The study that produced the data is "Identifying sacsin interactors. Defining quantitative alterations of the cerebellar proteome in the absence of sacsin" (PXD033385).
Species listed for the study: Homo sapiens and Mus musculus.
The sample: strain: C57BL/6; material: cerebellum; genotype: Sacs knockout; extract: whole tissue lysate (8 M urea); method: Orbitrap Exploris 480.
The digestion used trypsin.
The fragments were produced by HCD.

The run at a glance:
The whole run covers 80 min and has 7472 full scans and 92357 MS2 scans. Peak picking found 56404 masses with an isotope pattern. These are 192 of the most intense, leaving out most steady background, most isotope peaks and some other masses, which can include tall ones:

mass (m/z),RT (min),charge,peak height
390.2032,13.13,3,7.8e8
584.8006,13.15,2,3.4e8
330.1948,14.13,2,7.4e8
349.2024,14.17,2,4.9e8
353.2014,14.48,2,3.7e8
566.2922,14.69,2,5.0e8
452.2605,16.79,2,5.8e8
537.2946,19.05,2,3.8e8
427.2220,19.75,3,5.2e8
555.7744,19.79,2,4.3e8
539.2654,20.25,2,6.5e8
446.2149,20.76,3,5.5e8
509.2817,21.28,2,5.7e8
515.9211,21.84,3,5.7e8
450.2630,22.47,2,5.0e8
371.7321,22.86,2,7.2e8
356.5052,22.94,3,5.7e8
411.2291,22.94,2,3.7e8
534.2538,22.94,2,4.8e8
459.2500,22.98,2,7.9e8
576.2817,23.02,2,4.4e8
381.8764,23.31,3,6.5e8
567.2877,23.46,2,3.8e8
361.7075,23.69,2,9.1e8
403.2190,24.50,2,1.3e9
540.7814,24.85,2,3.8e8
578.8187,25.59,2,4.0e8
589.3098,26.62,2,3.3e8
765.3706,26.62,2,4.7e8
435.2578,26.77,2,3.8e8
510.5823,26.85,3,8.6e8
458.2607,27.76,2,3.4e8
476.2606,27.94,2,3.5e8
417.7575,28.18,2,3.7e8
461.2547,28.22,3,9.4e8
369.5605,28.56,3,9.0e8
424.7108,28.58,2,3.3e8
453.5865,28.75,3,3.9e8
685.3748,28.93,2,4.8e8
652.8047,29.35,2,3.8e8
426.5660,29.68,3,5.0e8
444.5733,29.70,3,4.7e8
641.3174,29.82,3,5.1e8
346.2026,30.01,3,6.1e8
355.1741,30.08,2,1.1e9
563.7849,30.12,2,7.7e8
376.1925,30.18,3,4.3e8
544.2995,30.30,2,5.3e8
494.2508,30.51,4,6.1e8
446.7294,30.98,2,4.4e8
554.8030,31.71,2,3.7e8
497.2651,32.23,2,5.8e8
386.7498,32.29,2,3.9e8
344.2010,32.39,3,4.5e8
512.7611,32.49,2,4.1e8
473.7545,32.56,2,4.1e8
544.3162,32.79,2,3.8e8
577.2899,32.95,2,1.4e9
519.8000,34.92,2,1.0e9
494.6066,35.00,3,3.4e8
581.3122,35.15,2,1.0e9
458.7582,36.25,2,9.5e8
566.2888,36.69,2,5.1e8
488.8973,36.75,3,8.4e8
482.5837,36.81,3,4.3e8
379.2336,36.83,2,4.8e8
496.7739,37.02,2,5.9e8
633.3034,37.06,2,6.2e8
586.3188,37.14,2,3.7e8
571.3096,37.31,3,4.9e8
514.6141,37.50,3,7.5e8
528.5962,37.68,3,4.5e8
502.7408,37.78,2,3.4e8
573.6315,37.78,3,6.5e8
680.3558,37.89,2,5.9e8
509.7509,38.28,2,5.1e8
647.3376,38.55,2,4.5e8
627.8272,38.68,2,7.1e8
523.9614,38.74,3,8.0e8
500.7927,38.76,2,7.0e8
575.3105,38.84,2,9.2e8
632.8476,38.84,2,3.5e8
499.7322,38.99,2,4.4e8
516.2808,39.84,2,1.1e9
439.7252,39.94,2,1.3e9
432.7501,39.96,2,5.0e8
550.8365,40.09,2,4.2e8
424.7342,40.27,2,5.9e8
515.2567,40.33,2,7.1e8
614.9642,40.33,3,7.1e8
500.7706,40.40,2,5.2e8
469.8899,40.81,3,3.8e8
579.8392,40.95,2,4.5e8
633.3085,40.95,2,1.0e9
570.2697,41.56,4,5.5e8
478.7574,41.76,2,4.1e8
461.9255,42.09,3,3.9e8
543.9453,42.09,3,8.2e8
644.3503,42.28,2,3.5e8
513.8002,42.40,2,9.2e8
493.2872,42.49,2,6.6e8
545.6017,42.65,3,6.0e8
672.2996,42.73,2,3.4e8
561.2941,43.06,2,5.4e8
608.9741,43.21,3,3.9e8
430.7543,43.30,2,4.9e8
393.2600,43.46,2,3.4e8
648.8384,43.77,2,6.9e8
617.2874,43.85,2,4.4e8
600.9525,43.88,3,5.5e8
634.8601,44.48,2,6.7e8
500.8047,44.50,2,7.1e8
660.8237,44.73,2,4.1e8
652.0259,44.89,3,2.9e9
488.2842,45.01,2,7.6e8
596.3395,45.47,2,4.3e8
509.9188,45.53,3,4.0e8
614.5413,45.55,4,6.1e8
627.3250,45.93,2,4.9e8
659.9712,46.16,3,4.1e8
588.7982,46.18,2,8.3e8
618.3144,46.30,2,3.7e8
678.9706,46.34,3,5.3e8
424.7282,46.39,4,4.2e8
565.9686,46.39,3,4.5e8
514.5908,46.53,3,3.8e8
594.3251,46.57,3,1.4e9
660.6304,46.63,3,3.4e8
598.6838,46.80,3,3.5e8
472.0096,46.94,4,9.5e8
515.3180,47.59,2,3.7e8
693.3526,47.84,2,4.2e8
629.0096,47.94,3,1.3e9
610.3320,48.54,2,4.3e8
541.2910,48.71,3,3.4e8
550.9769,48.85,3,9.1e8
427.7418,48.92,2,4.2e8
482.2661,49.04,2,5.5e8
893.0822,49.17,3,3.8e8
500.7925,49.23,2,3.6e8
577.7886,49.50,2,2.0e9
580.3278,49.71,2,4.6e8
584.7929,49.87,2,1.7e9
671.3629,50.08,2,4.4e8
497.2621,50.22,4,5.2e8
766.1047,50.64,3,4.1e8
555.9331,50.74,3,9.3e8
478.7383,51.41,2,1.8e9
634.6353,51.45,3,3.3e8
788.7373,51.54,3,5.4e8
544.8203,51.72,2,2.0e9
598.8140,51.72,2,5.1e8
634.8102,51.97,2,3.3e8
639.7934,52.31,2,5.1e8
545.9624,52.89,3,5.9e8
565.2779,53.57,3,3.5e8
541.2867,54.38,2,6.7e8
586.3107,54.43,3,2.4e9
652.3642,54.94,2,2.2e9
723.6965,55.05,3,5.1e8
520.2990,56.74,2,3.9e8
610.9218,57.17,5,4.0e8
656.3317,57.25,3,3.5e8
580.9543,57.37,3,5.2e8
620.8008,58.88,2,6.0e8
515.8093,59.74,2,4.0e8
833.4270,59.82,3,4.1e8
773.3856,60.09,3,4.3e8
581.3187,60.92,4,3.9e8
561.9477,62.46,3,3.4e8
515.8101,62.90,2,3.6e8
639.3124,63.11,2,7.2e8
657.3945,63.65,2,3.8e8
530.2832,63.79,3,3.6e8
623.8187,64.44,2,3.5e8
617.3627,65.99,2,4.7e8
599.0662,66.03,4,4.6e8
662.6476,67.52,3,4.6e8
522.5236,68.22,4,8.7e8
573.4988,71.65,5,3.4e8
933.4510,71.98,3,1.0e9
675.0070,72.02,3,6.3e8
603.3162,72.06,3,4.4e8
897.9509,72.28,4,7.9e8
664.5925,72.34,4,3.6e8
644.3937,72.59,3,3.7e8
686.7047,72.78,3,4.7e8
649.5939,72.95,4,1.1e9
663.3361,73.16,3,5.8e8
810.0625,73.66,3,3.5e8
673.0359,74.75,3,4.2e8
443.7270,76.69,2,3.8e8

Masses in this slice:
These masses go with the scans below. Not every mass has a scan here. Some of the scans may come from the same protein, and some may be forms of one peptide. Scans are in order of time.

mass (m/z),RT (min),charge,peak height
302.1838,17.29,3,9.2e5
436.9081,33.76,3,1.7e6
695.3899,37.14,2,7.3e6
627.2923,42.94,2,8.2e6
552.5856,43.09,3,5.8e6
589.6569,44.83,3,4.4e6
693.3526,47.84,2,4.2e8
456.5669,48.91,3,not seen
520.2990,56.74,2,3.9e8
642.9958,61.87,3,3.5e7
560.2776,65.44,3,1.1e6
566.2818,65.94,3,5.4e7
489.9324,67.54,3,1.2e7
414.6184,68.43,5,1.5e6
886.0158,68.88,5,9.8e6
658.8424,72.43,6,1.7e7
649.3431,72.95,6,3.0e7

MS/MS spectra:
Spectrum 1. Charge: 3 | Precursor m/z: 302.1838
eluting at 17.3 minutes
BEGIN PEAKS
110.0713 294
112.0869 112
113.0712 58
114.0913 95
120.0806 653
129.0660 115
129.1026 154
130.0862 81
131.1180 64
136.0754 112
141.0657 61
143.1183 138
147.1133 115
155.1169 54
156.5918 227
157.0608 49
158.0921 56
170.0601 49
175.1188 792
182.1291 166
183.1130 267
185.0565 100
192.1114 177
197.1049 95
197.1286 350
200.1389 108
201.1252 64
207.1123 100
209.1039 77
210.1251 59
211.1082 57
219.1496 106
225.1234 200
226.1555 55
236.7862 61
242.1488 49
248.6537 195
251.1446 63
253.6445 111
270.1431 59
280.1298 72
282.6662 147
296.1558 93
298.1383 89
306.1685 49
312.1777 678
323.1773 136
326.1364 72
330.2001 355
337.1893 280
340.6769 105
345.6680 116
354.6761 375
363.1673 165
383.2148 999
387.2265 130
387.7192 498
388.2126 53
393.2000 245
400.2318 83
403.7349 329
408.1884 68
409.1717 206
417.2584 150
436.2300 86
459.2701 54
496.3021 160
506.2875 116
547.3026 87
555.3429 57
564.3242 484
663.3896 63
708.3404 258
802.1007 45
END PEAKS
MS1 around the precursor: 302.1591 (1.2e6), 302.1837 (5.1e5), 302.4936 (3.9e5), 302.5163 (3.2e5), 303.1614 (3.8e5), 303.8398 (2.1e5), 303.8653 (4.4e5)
Peptide candidates: {"IQVFNRK": "likely"}
Protein: E3 ubiquitin-protein ligase TRIM32 (Trim32, Q8CH72), if the peptide is right
Annotation: 112.0869 = immonium R-NH3; 120.0806 = immonium F; 129.1026 = y1-H2O+; 130.0862 = y1-NH3+; 147.1133 = y1+; 225.1234 = b2-NH3+; 242.1488 = b2+; 282.6662 = y4++; 387.7192 = y6-NH3++; 400.2318 = y3-NH3+; 417.2584 = y3+; 547.3026 = y4-NH3+; 564.3242 = y4+; 663.3896 = y5+

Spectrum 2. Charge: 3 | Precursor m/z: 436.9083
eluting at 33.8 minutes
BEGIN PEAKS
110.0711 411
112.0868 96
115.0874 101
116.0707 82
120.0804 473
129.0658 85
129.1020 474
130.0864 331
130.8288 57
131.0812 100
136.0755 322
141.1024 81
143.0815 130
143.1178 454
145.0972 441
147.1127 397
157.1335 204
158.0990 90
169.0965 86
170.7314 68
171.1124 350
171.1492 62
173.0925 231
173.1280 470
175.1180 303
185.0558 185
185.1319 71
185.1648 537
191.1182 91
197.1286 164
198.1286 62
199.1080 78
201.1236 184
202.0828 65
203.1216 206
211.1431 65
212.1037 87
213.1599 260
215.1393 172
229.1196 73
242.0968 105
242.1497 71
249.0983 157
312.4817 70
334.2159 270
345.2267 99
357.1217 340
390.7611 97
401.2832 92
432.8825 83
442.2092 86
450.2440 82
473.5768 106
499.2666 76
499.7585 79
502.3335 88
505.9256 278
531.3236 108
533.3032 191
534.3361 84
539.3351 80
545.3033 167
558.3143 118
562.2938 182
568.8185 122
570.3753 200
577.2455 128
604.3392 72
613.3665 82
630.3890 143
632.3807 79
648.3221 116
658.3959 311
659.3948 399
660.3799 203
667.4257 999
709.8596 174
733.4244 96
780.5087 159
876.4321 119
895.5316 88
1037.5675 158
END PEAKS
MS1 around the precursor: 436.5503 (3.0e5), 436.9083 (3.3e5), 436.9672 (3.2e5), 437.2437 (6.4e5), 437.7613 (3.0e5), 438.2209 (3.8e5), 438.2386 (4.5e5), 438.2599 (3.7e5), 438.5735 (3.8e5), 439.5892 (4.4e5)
Peptide candidates: {"TAVC(+57.02)D(-18.01)IPPRGLK": "very likely"}
Protein: Tubulin beta-4B chain (Tubb4b, P68372) (or a close relative)
Annotation: 112.0868 = immonium R-NH3; 129.1020 = y1-H2O+; 130.0864 = y1-NH3+; 145.0972 = a2+; 147.1127 = y1+; 173.0925 = b2+; 334.2159 = y6++; 357.1217 = internal-VC(+57.02)D(-18.01); 390.7611 = y7++; 568.8185 = y10++; 570.3753 = y5+; 604.3392 = y11++; 667.4257 = y6+; 780.5087 = y7+; 1037.5675 = y9+

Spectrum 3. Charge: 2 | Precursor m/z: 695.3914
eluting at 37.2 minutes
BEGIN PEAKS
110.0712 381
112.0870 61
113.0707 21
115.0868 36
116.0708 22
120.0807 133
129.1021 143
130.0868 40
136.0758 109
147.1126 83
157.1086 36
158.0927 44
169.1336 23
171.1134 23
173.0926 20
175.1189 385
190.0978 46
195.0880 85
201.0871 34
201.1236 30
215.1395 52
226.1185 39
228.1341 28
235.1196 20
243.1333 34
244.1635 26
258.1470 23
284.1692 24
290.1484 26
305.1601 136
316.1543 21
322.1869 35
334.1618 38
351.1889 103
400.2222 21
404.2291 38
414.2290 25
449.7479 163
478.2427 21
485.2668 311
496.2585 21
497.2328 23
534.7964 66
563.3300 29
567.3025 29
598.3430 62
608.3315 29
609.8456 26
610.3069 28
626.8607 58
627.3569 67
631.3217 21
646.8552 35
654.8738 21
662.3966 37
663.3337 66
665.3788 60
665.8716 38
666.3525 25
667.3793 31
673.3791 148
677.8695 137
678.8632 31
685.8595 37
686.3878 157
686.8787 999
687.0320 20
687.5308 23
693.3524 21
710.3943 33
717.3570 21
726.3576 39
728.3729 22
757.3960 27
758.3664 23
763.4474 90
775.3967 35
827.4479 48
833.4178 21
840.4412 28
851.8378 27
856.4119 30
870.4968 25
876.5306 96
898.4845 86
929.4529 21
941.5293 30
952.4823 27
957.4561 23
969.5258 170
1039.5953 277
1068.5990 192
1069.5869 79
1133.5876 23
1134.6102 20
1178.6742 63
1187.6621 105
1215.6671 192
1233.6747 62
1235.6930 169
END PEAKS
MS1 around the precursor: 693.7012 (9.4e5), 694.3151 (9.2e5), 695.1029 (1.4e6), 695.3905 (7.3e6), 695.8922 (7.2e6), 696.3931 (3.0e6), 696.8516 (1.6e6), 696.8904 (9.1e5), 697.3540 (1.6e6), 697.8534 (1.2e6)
Peptide candidates: {"HGRYLTVAAVFR": "near certain"}
Protein: Tubulin beta-4B chain (Tubb4b, P68372) (or a close relative)
Annotation: 110.0712 = immonium H; 112.0870 = immonium R-NH3; 120.0807 = immonium F; 136.0758 = immonium Y; 157.1086 = y1-H2O+; 158.0927 = y1-NH3+; 171.1134 = internal-VA; 175.1189 = y1+; 195.0880 = b2+; 201.1236 = internal-TV; 215.1395 = internal-LT; 305.1601 = y2-NH3+; 322.1869 = y2+; 334.1618 = b3-NH3+; 351.1889 = b3+; 404.2291 = y3-NH3+; 414.2290 = b7++; 449.7479 = b8++; 485.2668 = b9++; 497.2328 = b4-NH3+; 534.7964 = b10++; 563.3300 = y5+; 598.3430 = y10++; 608.3315 = b11++; 610.3069 = b5-NH3+; 626.8607 = y11++; 627.3569 = y11++ isotope; 662.3966 = y6+; 686.3878 = prec-H2O++; 686.8787 = prec-NH3++; 728.3729 = b6+; 763.4474 = y7+; 827.4479 = b7+; 870.4968 = a8+; 876.5306 = y8+; 898.4845 = b8+; 941.5293 = a9+; 969.5258 = b9+; 1039.5953 = y9+; 1068.5990 = b10+; 1178.6742 = y10-NH3+; 1187.6621 = a11+; 1215.6671 = b11+; 1235.6930 = y11-NH3+

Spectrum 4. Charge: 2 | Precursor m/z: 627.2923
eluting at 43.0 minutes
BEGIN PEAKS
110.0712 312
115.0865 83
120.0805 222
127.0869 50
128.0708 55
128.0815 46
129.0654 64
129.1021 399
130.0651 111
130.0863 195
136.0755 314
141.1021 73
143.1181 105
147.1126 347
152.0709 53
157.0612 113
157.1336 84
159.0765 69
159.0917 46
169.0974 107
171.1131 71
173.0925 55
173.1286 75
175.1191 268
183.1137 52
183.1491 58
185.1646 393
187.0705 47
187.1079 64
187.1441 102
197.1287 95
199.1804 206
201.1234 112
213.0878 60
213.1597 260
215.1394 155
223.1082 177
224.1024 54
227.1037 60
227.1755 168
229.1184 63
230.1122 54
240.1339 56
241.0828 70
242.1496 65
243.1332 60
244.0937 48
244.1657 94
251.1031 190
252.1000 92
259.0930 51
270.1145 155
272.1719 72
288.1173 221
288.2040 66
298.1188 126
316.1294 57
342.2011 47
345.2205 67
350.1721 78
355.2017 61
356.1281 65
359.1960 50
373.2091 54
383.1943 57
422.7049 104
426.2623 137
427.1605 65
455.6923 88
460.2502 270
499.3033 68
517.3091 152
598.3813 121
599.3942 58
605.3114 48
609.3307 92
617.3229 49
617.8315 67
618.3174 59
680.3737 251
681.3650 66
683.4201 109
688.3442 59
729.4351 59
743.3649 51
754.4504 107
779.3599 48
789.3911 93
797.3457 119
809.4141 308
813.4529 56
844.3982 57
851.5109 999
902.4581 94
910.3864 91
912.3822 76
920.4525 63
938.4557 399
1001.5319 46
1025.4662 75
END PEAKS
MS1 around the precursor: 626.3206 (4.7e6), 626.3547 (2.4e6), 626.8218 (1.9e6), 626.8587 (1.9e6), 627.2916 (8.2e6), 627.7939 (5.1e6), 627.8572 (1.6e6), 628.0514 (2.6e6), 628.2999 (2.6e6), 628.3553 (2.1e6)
Peptide candidates: {"EWEEYTQIR": "near certain"}
Protein: Actin-histidine N-methyltransferase (Setd3, Q91WC0)
Annotation: 136.0755 = immonium Y; 159.0917 = immonium W; 175.1191 = y1+; 288.2040 = y2+; 298.1188 = b2-H2O+; 316.1294 = b2+; 427.1605 = b3-H2O+; 499.3033 = y4-H2O+; 517.3091 = y4+; 680.3737 = y5+; 809.4141 = y6+; 920.4525 = y7-H2O+; 938.4557 = y7+

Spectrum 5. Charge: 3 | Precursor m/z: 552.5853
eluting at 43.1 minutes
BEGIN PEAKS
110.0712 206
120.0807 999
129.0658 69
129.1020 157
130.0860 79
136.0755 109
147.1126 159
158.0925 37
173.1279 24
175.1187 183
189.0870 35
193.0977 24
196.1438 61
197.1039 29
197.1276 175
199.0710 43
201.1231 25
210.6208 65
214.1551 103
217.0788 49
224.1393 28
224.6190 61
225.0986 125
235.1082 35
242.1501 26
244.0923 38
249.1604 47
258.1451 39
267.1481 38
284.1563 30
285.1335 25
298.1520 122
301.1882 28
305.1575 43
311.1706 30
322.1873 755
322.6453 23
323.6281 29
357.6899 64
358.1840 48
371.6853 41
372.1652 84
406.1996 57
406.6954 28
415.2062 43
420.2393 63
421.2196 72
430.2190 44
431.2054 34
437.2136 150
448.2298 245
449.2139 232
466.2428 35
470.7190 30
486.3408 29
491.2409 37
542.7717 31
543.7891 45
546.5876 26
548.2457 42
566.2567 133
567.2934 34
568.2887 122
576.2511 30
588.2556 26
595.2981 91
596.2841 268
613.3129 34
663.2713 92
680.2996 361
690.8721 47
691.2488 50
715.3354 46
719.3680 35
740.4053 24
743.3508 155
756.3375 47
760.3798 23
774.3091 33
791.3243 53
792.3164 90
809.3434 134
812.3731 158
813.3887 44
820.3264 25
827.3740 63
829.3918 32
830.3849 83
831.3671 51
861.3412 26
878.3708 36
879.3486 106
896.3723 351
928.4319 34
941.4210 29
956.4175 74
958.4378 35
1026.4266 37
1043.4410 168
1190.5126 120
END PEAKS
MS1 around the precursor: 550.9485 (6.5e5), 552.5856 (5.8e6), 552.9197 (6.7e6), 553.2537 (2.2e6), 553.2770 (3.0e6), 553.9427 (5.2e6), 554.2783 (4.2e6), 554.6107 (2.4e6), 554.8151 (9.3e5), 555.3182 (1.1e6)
Peptide candidates: {"QISHFFSENEDFR": "near certain"}
Protein: E3 ubiquitin-protein ligase TRIM32 (Trim32, Q8CH72)
Annotation: 110.0712 = immonium H; 120.0807 = immonium F; 158.0925 = y1-NH3+; 173.1279 = internal-IS-CO; 175.1187 = y1+; 197.1039 = internal-SH-CO; 201.1231 = internal-IS; 214.1551 = a2+; 224.1393 = b2-H2O+; 224.6190 = b4-H2O++; 225.0986 = internal-SH; 235.1082 = internal-FS; 242.1501 = b2+; 244.0923 = internal-EN; 285.1335 = internal-HF; 298.1520 = b5-H2O++; 301.1882 = a3+; 305.1575 = y2-NH3+; 311.1706 = b3-H2O+; 322.1873 = y2+; 371.6853 = b6-H2O++; 372.1652 = internal-SHF; 415.2062 = b7-H2O++; 437.2136 = y3+; 448.2298 = b4-H2O+; 449.2139 = b4-NH3+; 466.2428 = b4+; 546.5876 = prec-H2O+++; 548.2457 = y4-H2O+; 566.2567 = y4+; 595.2981 = b5-H2O+; 596.2841 = b5-NH3+; 613.3129 = b5+; 663.2713 = y5-NH3+; 680.2996 = y5+; 743.3508 = b6-NH3+; 760.3798 = b6+; 791.3243 = y6-H2O+; 792.3164 = y6-NH3+; 809.3434 = y6+; 829.3918 = b7-H2O+; 830.3849 = b7-NH3+; 878.3708 = y7-H2O+; 879.3486 = y7-NH3+; 896.3723 = y7+; 958.4378 = b8-H2O+; 1043.4410 = y8+; 1190.5126 = y9+

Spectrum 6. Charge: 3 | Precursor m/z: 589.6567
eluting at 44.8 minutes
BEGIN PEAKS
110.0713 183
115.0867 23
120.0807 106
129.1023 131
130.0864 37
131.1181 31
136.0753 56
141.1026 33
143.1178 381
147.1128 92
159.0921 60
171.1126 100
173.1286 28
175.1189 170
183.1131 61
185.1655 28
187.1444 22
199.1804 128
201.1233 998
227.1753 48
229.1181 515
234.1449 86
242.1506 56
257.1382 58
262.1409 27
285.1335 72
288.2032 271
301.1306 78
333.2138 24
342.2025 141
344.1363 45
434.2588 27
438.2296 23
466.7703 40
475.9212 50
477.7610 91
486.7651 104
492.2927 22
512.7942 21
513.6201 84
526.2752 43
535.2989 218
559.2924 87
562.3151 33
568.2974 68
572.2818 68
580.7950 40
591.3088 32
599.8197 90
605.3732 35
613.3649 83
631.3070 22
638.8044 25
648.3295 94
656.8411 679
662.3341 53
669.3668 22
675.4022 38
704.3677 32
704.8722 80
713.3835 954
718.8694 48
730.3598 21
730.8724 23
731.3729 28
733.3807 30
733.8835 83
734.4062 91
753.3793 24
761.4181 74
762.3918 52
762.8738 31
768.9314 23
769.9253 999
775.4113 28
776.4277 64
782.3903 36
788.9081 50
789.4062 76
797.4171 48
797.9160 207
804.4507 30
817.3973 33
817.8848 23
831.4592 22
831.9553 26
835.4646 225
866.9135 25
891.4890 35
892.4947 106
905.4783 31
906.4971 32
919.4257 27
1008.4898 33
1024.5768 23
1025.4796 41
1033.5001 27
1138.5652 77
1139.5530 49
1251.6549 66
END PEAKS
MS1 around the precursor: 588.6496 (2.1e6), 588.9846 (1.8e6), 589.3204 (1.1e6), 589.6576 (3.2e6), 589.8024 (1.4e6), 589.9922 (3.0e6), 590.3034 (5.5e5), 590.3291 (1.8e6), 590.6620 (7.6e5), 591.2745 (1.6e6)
Peptide candidates: {"DLLINEHRYPVEIR": "near certain"}
Protein: 5'-nucleotidase domain-containing protein 3 (Nt5dc3, Q3UHB1)
Annotation: 110.0713 = immonium H; 136.0753 = immonium Y; 175.1189 = y1+; 199.1804 = internal-LL-CO; 201.1233 = a2+; 227.1753 = internal-LL; 229.1181 = b2+; 288.2032 = y2+; 342.2025 = b3+; 466.7703 = y7++; 475.9212 = y11+++; 513.6201 = y12+++; 535.2989 = y8++; 591.3088 = y9-NH3++; 599.8197 = y9++; 613.3649 = y5+; 648.3295 = y10-NH3++; 656.8411 = y10++; 704.8722 = y11-NH3++; 713.3835 = y11++; 731.3729 = b12-H2O++; 761.4181 = y12-NH3++; 769.9253 = y12++; 776.4277 = y6+; 1251.6549 = b10+

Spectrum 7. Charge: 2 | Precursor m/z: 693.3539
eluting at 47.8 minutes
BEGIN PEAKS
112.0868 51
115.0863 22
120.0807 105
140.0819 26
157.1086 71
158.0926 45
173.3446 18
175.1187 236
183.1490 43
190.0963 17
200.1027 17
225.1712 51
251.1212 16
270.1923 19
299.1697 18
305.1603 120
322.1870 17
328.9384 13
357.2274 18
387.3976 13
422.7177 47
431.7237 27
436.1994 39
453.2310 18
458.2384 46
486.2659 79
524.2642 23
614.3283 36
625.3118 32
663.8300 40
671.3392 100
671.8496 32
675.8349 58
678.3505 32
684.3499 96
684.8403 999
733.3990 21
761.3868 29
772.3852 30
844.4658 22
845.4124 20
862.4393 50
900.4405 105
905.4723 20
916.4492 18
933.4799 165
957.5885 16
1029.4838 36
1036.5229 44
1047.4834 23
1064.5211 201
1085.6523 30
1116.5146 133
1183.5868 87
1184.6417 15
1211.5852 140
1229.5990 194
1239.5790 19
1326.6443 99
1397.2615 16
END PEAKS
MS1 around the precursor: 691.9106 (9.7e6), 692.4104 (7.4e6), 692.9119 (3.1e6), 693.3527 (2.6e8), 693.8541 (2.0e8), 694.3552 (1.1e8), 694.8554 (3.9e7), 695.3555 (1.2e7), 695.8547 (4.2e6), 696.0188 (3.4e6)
Peptide candidates: {"RISEQFTAMFR": "near certain"}
Protein: Tubulin beta-4B chain (Tubb4b, P68372) (or a close relative)
Annotation: 112.0868 = immonium R-NH3; 120.0807 = immonium F; 157.1086 = y1-H2O+; 158.0926 = y1-NH3+; 175.1187 = y1+; 270.1923 = b2+; 305.1603 = y2-NH3+; 322.1870 = y2+; 357.2274 = b3+; 422.7177 = b7-H2O++; 431.7237 = b7++; 436.1994 = y3-NH3+; 453.2310 = y3+; 458.2384 = b8-H2O++; 486.2659 = b4+; 524.2642 = y4+; 614.3283 = b5+; 625.3118 = y5+; 684.3499 = prec-H2O++; 684.8403 = prec-NH3++; 733.3990 = a6+; 761.3868 = b6+; 772.3852 = y6+; 845.4124 = b7-NH3+; 862.4393 = b7+; 900.4405 = y7+; 916.4492 = b8-NH3+; 933.4799 = b8+; 1029.4838 = y8+; 1036.5229 = a9+; 1047.4834 = b9-NH3+; 1064.5211 = b9+; 1116.5146 = y9+; 1183.5868 = a10+; 1211.5852 = b10+; 1229.5990 = y10+

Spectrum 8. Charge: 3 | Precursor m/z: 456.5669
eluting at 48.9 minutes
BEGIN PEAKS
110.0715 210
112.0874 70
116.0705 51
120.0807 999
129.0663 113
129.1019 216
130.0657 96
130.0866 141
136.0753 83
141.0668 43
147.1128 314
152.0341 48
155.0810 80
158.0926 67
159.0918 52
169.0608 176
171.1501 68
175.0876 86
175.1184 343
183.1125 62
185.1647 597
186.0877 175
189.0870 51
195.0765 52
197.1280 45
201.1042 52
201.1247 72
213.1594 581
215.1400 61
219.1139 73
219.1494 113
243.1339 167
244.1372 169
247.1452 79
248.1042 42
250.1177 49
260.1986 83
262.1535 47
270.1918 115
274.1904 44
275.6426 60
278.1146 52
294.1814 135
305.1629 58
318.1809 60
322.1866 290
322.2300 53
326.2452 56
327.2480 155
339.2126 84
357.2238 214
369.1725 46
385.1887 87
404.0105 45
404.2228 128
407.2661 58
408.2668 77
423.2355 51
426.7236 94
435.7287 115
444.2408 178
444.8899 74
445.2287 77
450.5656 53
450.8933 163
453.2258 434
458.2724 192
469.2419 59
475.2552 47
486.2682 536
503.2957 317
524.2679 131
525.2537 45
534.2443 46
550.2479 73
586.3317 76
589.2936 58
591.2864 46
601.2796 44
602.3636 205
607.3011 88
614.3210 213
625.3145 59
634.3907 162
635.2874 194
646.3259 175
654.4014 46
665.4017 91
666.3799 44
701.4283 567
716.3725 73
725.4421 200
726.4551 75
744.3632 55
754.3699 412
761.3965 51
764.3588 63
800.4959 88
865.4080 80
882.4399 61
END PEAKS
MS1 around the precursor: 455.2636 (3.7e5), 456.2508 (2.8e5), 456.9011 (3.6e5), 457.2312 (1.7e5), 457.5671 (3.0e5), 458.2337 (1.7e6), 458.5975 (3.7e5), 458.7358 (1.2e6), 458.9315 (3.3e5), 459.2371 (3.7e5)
Relative to scan 7, the neutral mass is about 18.01 Da lighter. The peaks in common include that scan's b3+, b4+, b5+, b6+, y1+, y2+, y3+ and y4+. Shifted by that mass: that scan's y5+ to 607.3011, y6+ to 754.3699, y7+ to 882.4399.
Peptide candidates: {"RISEQFT(-18.01)AMFR": "very likely"}
Protein: Tubulin beta-4B chain (Tubb4b, P68372) (or a close relative)
Annotation: 112.0874 = immonium R-NH3; 120.0807 = immonium F; 158.0926 = y1-NH3+; 175.1184 = y1+; 270.1918 = b2+; 305.1629 = y2-NH3+; 322.1866 = y2+; 339.2126 = b3-H2O+; 357.2238 = b3+; 369.1725 = y6-NH3++; 450.5656 = prec-H2O+++; 450.8933 = prec-NH3+++; 453.2258 = y3+; 458.2724 = a4+; 469.2419 = b4-NH3+; 486.2682 = b4+; 524.2679 = y4+; 586.3317 = a5+; 589.2936 = y5-H2O+; 607.3011 = y5+; 614.3210 = b5+; 744.3632 = b6-NH3+; 754.3699 = y6+; 761.3965 = b6+; 865.4080 = y7-NH3+; 882.4399 = y7+

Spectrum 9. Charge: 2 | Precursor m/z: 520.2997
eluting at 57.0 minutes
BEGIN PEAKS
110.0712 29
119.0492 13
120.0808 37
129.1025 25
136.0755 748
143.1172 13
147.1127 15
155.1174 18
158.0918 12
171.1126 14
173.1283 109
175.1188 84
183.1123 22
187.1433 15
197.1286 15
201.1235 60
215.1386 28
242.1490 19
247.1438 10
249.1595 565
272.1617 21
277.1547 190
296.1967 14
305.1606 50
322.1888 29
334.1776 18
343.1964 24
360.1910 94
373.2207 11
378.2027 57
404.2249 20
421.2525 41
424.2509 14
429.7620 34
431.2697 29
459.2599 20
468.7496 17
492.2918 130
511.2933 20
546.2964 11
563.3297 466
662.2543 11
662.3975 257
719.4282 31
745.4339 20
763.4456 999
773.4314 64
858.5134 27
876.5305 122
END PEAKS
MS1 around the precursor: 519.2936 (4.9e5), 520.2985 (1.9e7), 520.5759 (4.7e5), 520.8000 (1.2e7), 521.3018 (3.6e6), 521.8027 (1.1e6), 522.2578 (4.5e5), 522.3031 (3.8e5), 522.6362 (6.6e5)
Compared with scan 3, this peptide measures about 350.18 Da lighter. Shared peaks include scan 3's y1+, y2+, y5+, y6+, y7+ and y8+.
Peptide candidates: {"YLTVAAVFR": "near certain"}
Protein: Tubulin beta-4B chain (Tubb4b, P68372) (or a close relative)
Annotation: 120.0808 = immonium F; 136.0755 = immonium Y; 143.1172 = internal-VA-CO; 158.0918 = y1-NH3+; 171.1126 = internal-VA; 173.1283 = internal-TV-CO; 175.1188 = y1+; 183.1123 = internal-TV-H2O; 187.1433 = internal-LT-CO; 197.1286 = internal-LT-H2O; 201.1235 = internal-TV; 215.1386 = internal-LT; 242.1490 = internal-VAA; 247.1438 = internal-VF; 249.1595 = a2+; 272.1617 = internal-TVA; 277.1547 = b2+; 305.1606 = y2-NH3+; 322.1888 = y2+; 343.1964 = internal-TVAA; 360.1910 = b3-H2O+; 373.2207 = y7-H2O++; 378.2027 = b3+; 404.2249 = y3-NH3+; 421.2525 = y3+; 429.7620 = y8-H2O++; 459.2599 = b4-H2O+; 492.2918 = y4+; 511.2933 = prec-H2O++; 563.3297 = y5+; 662.3975 = y6+; 745.4339 = y7-H2O+; 763.4456 = y7+; 858.5134 = y8-H2O+; 876.5305 = y8+

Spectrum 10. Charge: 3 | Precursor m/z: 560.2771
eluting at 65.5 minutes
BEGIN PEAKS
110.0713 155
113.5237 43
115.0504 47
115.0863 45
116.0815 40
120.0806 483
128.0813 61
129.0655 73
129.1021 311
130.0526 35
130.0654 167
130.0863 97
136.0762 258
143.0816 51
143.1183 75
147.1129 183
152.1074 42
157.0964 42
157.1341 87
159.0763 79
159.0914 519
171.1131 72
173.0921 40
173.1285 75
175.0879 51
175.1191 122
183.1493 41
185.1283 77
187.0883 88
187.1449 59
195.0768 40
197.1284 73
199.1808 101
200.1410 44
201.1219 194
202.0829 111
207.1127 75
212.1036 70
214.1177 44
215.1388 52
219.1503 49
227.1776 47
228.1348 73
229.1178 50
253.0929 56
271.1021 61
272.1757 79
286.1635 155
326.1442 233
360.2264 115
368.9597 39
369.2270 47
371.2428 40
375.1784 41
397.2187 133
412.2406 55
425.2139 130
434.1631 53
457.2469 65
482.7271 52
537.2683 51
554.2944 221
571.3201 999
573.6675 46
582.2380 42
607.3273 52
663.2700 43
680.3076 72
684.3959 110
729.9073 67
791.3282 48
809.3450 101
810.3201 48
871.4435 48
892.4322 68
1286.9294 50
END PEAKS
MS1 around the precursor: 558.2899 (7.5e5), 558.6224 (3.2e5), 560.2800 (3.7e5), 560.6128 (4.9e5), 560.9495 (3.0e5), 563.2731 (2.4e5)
Peptide candidates: {"NSS(-18.01)YFVEWIPNNVK": "likely", "NS(-18.01)SYFVEWIPNNVK": "long shot"}
Protein: Tubulin beta-4B chain (Tubb4b, P68372) (or a close relative)
Annotation, taking the likeliest candidate: 120.0806 = immonium F; 129.1021 = y1-H2O+; 130.0863 = y1-NH3+; 136.0762 = immonium Y; 147.1129 = y1+; 159.0914 = immonium W; 201.1219 = internal-VE-CO; 202.0829 = b2+; 212.1036 = internal-PN; 214.1177 = internal-NV; 229.1178 = internal-VE; 253.0929 = b3-H2O+; 271.1021 = b3+; 286.1635 = y5++; 326.1442 = internal-PNN; 360.2264 = y3+; 425.2139 = internal-PNNV; 434.1631 = b4+; 457.2469 = y4-NH3+; 554.2944 = y5-NH3+; 571.3201 = y5+; 663.2700 = b6-NH3+; 680.3076 = b6+; 684.3959 = y6+; 791.3282 = b7-H2O+; 809.3450 = b7+

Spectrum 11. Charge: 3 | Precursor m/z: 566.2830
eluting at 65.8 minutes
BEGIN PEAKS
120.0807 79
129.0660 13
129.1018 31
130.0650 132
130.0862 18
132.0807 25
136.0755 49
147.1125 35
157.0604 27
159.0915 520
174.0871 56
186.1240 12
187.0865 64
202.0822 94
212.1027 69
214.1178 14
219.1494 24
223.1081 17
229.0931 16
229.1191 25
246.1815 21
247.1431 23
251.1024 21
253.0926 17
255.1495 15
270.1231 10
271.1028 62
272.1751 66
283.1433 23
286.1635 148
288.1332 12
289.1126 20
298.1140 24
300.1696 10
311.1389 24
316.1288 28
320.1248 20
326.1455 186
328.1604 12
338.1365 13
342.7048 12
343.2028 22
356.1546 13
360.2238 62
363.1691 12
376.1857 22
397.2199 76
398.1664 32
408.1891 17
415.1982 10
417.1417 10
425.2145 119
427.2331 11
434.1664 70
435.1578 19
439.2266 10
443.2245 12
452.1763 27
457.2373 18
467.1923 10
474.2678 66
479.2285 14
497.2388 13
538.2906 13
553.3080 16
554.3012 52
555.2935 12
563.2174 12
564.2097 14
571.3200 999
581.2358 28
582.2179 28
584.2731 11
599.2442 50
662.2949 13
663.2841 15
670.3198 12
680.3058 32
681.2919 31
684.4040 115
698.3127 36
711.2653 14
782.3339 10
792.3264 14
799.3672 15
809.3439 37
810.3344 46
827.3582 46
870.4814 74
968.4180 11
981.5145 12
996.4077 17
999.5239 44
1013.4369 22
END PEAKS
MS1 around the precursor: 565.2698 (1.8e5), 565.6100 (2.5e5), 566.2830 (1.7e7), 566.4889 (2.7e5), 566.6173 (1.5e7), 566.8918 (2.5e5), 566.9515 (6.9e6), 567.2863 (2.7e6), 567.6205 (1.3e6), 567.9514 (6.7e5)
Peptide candidates: {"NSSYFVEWIPNNVK": "near certain"}
Protein: Tubulin beta-4B chain (Tubb4b, P68372) (or a close relative)
Annotation: 120.0807 = immonium F; 129.1018 = y1-H2O+; 130.0862 = y1-NH3+; 136.0755 = immonium Y; 147.1125 = y1+; 159.0915 = immonium W; 174.0871 = a2+; 186.1240 = internal-NV-CO; 202.0822 = b2+; 212.1027 = internal-PN; 214.1178 = internal-NV; 219.1494 = internal-FV-CO; 223.1081 = internal-SY-CO; 229.0931 = internal-NN; 229.1191 = internal-VE; 246.1815 = y2+; 247.1431 = internal-FV; 251.1024 = internal-SY; 271.1028 = b3-H2O+; 272.1751 = internal-WI-CO; 283.1433 = internal-YF-CO; 286.1635 = y5++; 288.1332 = internal-EW-CO; 289.1126 = b3+; 300.1696 = internal-WI; 311.1389 = internal-YF; 316.1288 = internal-EW; 320.1248 = internal-SSY-H2O; 326.1455 = internal-PNN; 328.1604 = internal-NNV; 338.1365 = internal-SSY; 342.7048 = y6++; 360.2238 = y3+; 376.1857 = internal-FVE; 397.2199 = internal-WIP; 415.1982 = internal-VEW; 425.2145 = internal-PNNV; 427.2331 = y7-NH3++; 434.1664 = b4-H2O+; 439.2266 = internal-IPNN; 452.1763 = b4+; 457.2373 = y4-NH3+; 474.2678 = y4+; 497.2388 = internal-SYFV; 571.3200 = y5+; 581.2358 = b5-H2O+; 582.2179 = b5-NH3+; 599.2442 = b5+; 670.3198 = a6+; 680.3058 = b6-H2O+; 681.2919 = b6-NH3+; 684.4040 = y6+; 698.3127 = b6+; 809.3439 = b7-H2O+; 810.3344 = b7-NH3+; 827.3582 = b7+; 870.4814 = y7+; 981.5145 = y8-H2O+; 996.4077 = b8-NH3+; 999.5239 = y8+; 1013.4369 = b8+

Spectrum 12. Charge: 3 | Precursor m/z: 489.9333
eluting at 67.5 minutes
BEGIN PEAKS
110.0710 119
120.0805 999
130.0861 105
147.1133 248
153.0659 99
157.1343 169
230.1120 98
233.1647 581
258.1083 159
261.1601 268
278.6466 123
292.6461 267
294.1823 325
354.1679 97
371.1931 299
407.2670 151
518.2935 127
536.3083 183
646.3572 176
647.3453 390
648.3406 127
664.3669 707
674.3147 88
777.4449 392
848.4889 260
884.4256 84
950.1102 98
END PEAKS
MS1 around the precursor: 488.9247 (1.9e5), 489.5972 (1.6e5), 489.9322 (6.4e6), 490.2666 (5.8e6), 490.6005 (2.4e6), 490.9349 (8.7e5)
Peptide candidates: {"FIGNSTAIQELFK": "near certain"}
Protein: Tubulin beta-4B chain (Tubb4b, P68372) (or a close relative)
Annotation: 120.0805 = immonium F; 130.0861 = y1-NH3+; 147.1133 = y1+; 230.1120 = internal-QE-CO; 233.1647 = a2+; 258.1083 = internal-QE; 261.1601 = b2+; 294.1823 = y2+; 371.1931 = internal-IQE; 407.2670 = y3+; 518.2935 = y4-H2O+; 536.3083 = y4+; 646.3572 = y5-H2O+; 647.3453 = y5-NH3+; 664.3669 = y5+; 674.3147 = b7-NH3+; 777.4449 = y6+; 848.4889 = y7+

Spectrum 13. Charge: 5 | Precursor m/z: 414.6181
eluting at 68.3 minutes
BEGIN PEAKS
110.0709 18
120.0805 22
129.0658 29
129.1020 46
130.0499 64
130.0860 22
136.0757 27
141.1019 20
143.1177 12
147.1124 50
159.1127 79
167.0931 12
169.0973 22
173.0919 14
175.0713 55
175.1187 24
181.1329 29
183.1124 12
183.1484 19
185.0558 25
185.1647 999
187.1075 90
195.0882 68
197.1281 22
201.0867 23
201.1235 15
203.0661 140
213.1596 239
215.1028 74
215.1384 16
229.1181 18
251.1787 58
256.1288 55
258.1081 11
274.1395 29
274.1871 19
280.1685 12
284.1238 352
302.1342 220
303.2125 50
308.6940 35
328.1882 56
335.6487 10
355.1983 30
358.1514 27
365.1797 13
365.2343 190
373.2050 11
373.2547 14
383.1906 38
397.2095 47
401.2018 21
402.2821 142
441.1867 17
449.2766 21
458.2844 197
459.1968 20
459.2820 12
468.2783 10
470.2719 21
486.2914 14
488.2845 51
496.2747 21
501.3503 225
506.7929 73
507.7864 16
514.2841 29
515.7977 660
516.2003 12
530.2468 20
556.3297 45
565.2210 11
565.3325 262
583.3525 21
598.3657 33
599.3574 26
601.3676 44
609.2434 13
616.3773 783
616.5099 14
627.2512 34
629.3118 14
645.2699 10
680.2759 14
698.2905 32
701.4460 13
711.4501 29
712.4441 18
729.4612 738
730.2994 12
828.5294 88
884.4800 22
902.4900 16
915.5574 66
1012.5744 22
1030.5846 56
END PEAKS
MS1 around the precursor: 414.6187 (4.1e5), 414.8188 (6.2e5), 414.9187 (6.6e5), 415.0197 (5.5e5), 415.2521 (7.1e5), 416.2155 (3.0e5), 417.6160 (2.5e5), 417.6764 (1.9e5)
Peptide candidates: no confident match

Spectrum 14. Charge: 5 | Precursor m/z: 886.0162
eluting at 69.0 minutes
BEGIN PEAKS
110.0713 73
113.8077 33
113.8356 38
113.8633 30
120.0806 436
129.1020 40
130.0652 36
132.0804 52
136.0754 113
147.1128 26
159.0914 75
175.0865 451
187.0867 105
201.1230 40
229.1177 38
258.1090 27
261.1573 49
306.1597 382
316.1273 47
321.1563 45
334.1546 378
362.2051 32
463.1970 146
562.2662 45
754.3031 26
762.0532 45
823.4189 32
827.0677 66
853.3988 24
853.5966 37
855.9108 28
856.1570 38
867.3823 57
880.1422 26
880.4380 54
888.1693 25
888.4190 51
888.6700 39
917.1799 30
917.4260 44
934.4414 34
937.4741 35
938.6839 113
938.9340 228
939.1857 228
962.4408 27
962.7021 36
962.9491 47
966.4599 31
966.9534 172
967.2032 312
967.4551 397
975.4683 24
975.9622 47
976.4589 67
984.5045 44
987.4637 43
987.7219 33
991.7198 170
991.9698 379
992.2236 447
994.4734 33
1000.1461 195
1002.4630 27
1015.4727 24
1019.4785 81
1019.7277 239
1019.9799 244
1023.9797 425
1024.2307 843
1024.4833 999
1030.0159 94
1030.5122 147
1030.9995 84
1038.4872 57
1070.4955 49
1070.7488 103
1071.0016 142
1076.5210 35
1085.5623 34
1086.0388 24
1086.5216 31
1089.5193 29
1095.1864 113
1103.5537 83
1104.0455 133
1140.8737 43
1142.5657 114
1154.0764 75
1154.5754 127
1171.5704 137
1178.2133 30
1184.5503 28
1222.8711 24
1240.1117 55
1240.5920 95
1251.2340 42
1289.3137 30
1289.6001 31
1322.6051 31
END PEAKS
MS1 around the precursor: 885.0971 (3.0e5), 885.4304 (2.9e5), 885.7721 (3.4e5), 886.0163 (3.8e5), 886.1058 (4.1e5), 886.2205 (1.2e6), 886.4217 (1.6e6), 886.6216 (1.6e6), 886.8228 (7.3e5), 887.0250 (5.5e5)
Peptide candidates: {"FWEVISDEHGIDPTGTYHGDSDLQLERINVYYNEATGGK": "very likely"}
Protein: Tubulin beta-4B chain (Tubb4b, P68372)
Annotation: 110.0713 = immonium H; 120.0806 = immonium F; 129.1020 = y1-H2O+; 136.0754 = immonium Y; 147.1128 = y1+; 159.0914 = immonium W; 261.1573 = y3+; 306.1597 = a2+; 334.1546 = b2+; 362.2051 = y4+; 463.1970 = b3+; 562.2662 = b4+; 827.0677 = y22+++; 984.5045 = y17++; 1000.1461 = y27+++; 1002.4630 = y9+; 1038.4872 = y28+++; 1076.5210 = y19-H2O++; 1095.1864 = y30+++; 1140.8737 = y31+++; 1171.5704 = y21++; 1240.1117 = y22++; 1251.2340 = y34+++

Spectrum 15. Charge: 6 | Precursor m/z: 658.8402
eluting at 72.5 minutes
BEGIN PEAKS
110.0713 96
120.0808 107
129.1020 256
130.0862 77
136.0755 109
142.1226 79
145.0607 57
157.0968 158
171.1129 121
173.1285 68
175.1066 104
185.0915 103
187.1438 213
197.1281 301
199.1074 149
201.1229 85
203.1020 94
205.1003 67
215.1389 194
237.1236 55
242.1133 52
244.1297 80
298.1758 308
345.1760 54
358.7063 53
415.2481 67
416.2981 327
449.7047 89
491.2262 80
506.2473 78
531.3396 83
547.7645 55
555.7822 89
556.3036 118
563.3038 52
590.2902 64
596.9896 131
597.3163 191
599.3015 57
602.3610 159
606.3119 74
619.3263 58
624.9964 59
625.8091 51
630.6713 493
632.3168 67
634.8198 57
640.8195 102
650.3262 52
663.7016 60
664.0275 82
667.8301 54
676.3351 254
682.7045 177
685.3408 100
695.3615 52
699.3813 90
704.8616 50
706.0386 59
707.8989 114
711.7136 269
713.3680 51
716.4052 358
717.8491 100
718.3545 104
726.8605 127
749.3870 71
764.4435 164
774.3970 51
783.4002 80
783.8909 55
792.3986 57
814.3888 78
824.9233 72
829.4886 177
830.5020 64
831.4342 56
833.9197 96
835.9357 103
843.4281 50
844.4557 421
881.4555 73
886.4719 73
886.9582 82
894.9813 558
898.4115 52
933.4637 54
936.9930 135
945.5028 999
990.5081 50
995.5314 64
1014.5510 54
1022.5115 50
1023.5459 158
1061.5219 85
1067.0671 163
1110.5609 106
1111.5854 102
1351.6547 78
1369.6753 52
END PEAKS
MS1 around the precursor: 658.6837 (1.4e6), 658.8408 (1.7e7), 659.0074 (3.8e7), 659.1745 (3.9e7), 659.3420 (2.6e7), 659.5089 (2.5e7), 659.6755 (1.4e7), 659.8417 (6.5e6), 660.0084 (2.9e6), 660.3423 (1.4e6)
Peptide candidates: {"LTTPTYGDLNHLVSATMSGVTTC(+57.02)LRFPGQLNADLRK": "very likely"}
Protein: Tubulin beta-4B chain (Tubb4b, P68372) (or a close relative)
Annotation: 110.0713 = immonium H; 120.0808 = immonium F; 129.1020 = y1-H2O+; 130.0862 = y1-NH3+; 136.0755 = immonium Y; 145.0607 = internal-SG; 157.0968 = internal-GV; 171.1129 = internal-TP-CO; 173.1285 = internal-VT-CO; 175.1066 = internal-TT-CO; 185.0915 = internal-TT-H2O; 187.1438 = a2+; 197.1281 = b2-H2O+; 199.1074 = internal-TP; 201.1229 = internal-VT; 203.1020 = internal-TT; 215.1389 = b2+; 244.1297 = internal-SGV; 298.1758 = b3-H2O+; 345.1760 = internal-SGVT; 358.7063 = y6++; 415.2481 = y7++; 416.2981 = y3+; 563.3038 = y14+++; 596.9896 = y15+++; 602.3610 = y5+; 606.3119 = y33^6; 630.6713 = y16+++; 682.7045 = y18+++; 699.3813 = y6-NH3+; 704.8616 = b13-NH3++; 707.8989 = y12++; 711.7136 = y19+++; 713.3680 = b13++; 716.4052 = y6+; 764.4435 = y13++; 783.4002 = b15-H2O++; 783.8909 = b15-NH3++; 792.3986 = b15++; 829.4886 = y7+; 833.9197 = b16-H2O++; 835.9357 = y14-NH3++; 844.4557 = y14++; 886.4719 = y15-NH3++; 894.9813 = y15++; 936.9930 = y16-NH3++; 945.5028 = y16++; 1023.5459 = y18++; 1067.0671 = y19++

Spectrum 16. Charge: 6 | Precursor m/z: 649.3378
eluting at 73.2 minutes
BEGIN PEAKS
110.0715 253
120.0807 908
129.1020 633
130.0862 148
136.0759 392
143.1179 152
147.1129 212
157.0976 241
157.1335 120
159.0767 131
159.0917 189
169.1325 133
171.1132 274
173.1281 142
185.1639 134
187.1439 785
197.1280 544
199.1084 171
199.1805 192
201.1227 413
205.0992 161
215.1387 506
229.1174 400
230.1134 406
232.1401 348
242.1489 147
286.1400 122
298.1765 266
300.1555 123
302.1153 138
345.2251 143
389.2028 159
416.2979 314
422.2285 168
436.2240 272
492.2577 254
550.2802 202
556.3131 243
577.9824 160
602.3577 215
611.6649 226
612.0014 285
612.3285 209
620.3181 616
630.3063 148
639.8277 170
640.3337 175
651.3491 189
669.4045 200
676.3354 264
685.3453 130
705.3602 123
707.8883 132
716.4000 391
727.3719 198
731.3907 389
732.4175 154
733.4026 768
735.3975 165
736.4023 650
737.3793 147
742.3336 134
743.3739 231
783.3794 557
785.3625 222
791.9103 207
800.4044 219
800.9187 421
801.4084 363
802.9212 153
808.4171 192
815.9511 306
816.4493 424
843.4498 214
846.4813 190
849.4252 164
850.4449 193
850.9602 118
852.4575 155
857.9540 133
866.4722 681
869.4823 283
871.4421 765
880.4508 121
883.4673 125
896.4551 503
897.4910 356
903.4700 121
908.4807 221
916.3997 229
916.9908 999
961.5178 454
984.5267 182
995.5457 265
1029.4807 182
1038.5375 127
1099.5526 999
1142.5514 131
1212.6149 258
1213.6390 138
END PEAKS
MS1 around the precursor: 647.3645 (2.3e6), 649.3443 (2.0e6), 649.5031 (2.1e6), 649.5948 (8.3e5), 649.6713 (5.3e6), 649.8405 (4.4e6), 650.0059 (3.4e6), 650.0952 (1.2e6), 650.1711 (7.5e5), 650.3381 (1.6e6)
Compared with scan 15, this peptide measures about 57.01 Da lighter. Shared peaks include that scan's b2+, y3+, y5+, y6+ and y12++. Shifted by that mass, divided by the ion's charge: scan 15's y14++ to 815.9511, y15++ to 866.4722, y15+++ to 577.9824, y16++ to 916.9908, y16+++ to 611.6649.
Peptide candidates: {"LTTPTYGDLNHLVSATMSGVTTCLRFPGQLNADLRK": "very likely"}
Protein: Tubulin beta-4B chain (Tubb4b, P68372) (or a close relative)
Annotation: 110.0715 = immonium H; 120.0807 = immonium F; 129.1020 = y1-H2O+; 130.0862 = y1-NH3+; 136.0759 = immonium Y; 147.1129 = y1+; 187.1439 = a2+; 197.1280 = b2-H2O+; 215.1387 = b2+; 286.1400 = internal-GDL; 298.1765 = b3-H2O+; 300.1555 = internal-TTP; 416.2979 = y3+; 556.3131 = y10++; 577.9824 = y15+++; 602.3577 = y5+; 611.6649 = y16+++; 612.0014 = y16+++ isotope; 707.8883 = y12++; 716.4000 = y6+; 815.9511 = y14++; 816.4493 = y14++ isotope; 857.9540 = y15-NH3++; 866.4722 = y15++; 908.4807 = y16-NH3++; 916.9908 = y16++; 1038.5375 = y19++

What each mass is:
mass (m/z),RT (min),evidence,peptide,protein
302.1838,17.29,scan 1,IQVFNRK (uncertain),"Trim32, if the peptide is right"
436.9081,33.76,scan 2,TAVC(+57.02)D(-18.01)IPPRGLK,Tubb4b (or a close relative)
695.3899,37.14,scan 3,HGRYLTVAAVFR,Tubb4b (or a close relative)
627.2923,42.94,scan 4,EWEEYTQIR,Setd3
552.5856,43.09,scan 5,QISHFFSENEDFR,Trim32
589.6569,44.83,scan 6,DLLINEHRYPVEIR,Nt5dc3
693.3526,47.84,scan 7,RISEQFTAMFR,Tubb4b (or a close relative)
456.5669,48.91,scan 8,RISEQFT(-18.01)AMFR,Tubb4b (or a close relative)
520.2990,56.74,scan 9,YLTVAAVFR,Tubb4b (or a close relative)
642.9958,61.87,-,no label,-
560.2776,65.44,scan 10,NSS(-18.01)YFVEWIPNNVK (site uncertain),Tubb4b (or a close relative)
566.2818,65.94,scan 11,NSSYFVEWIPNNVK,Tubb4b (or a close relative)
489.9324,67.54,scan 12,FIGNSTAIQELFK,Tubb4b (or a close relative)
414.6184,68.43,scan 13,no label,-
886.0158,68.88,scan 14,FWEVISDEHGIDPTGTYHGDSDLQLERINVYYNEATGGK,Tubb4b
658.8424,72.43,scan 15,LTTPTYGDLNHLVSATMSGVTTC(+57.02)LRFPGQLNADLRK,Tubb4b (or a close relative)
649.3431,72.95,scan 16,LTTPTYGDLNHLVSATMSGVTTCLRFPGQLNADLRK,Tubb4b (or a close relative)

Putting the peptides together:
- Scans 2, 3, 7, 8, 9, 10, 11, 12, 14, 15 and 16: 8 peptides of Tubulin beta-4B chain (Tubb4b, P68372). These scans cover residues 20-58, 217-252, 307-318, 337-362 and 367-390 of its 445 residues. 7 of the peptides could also come from a close relative.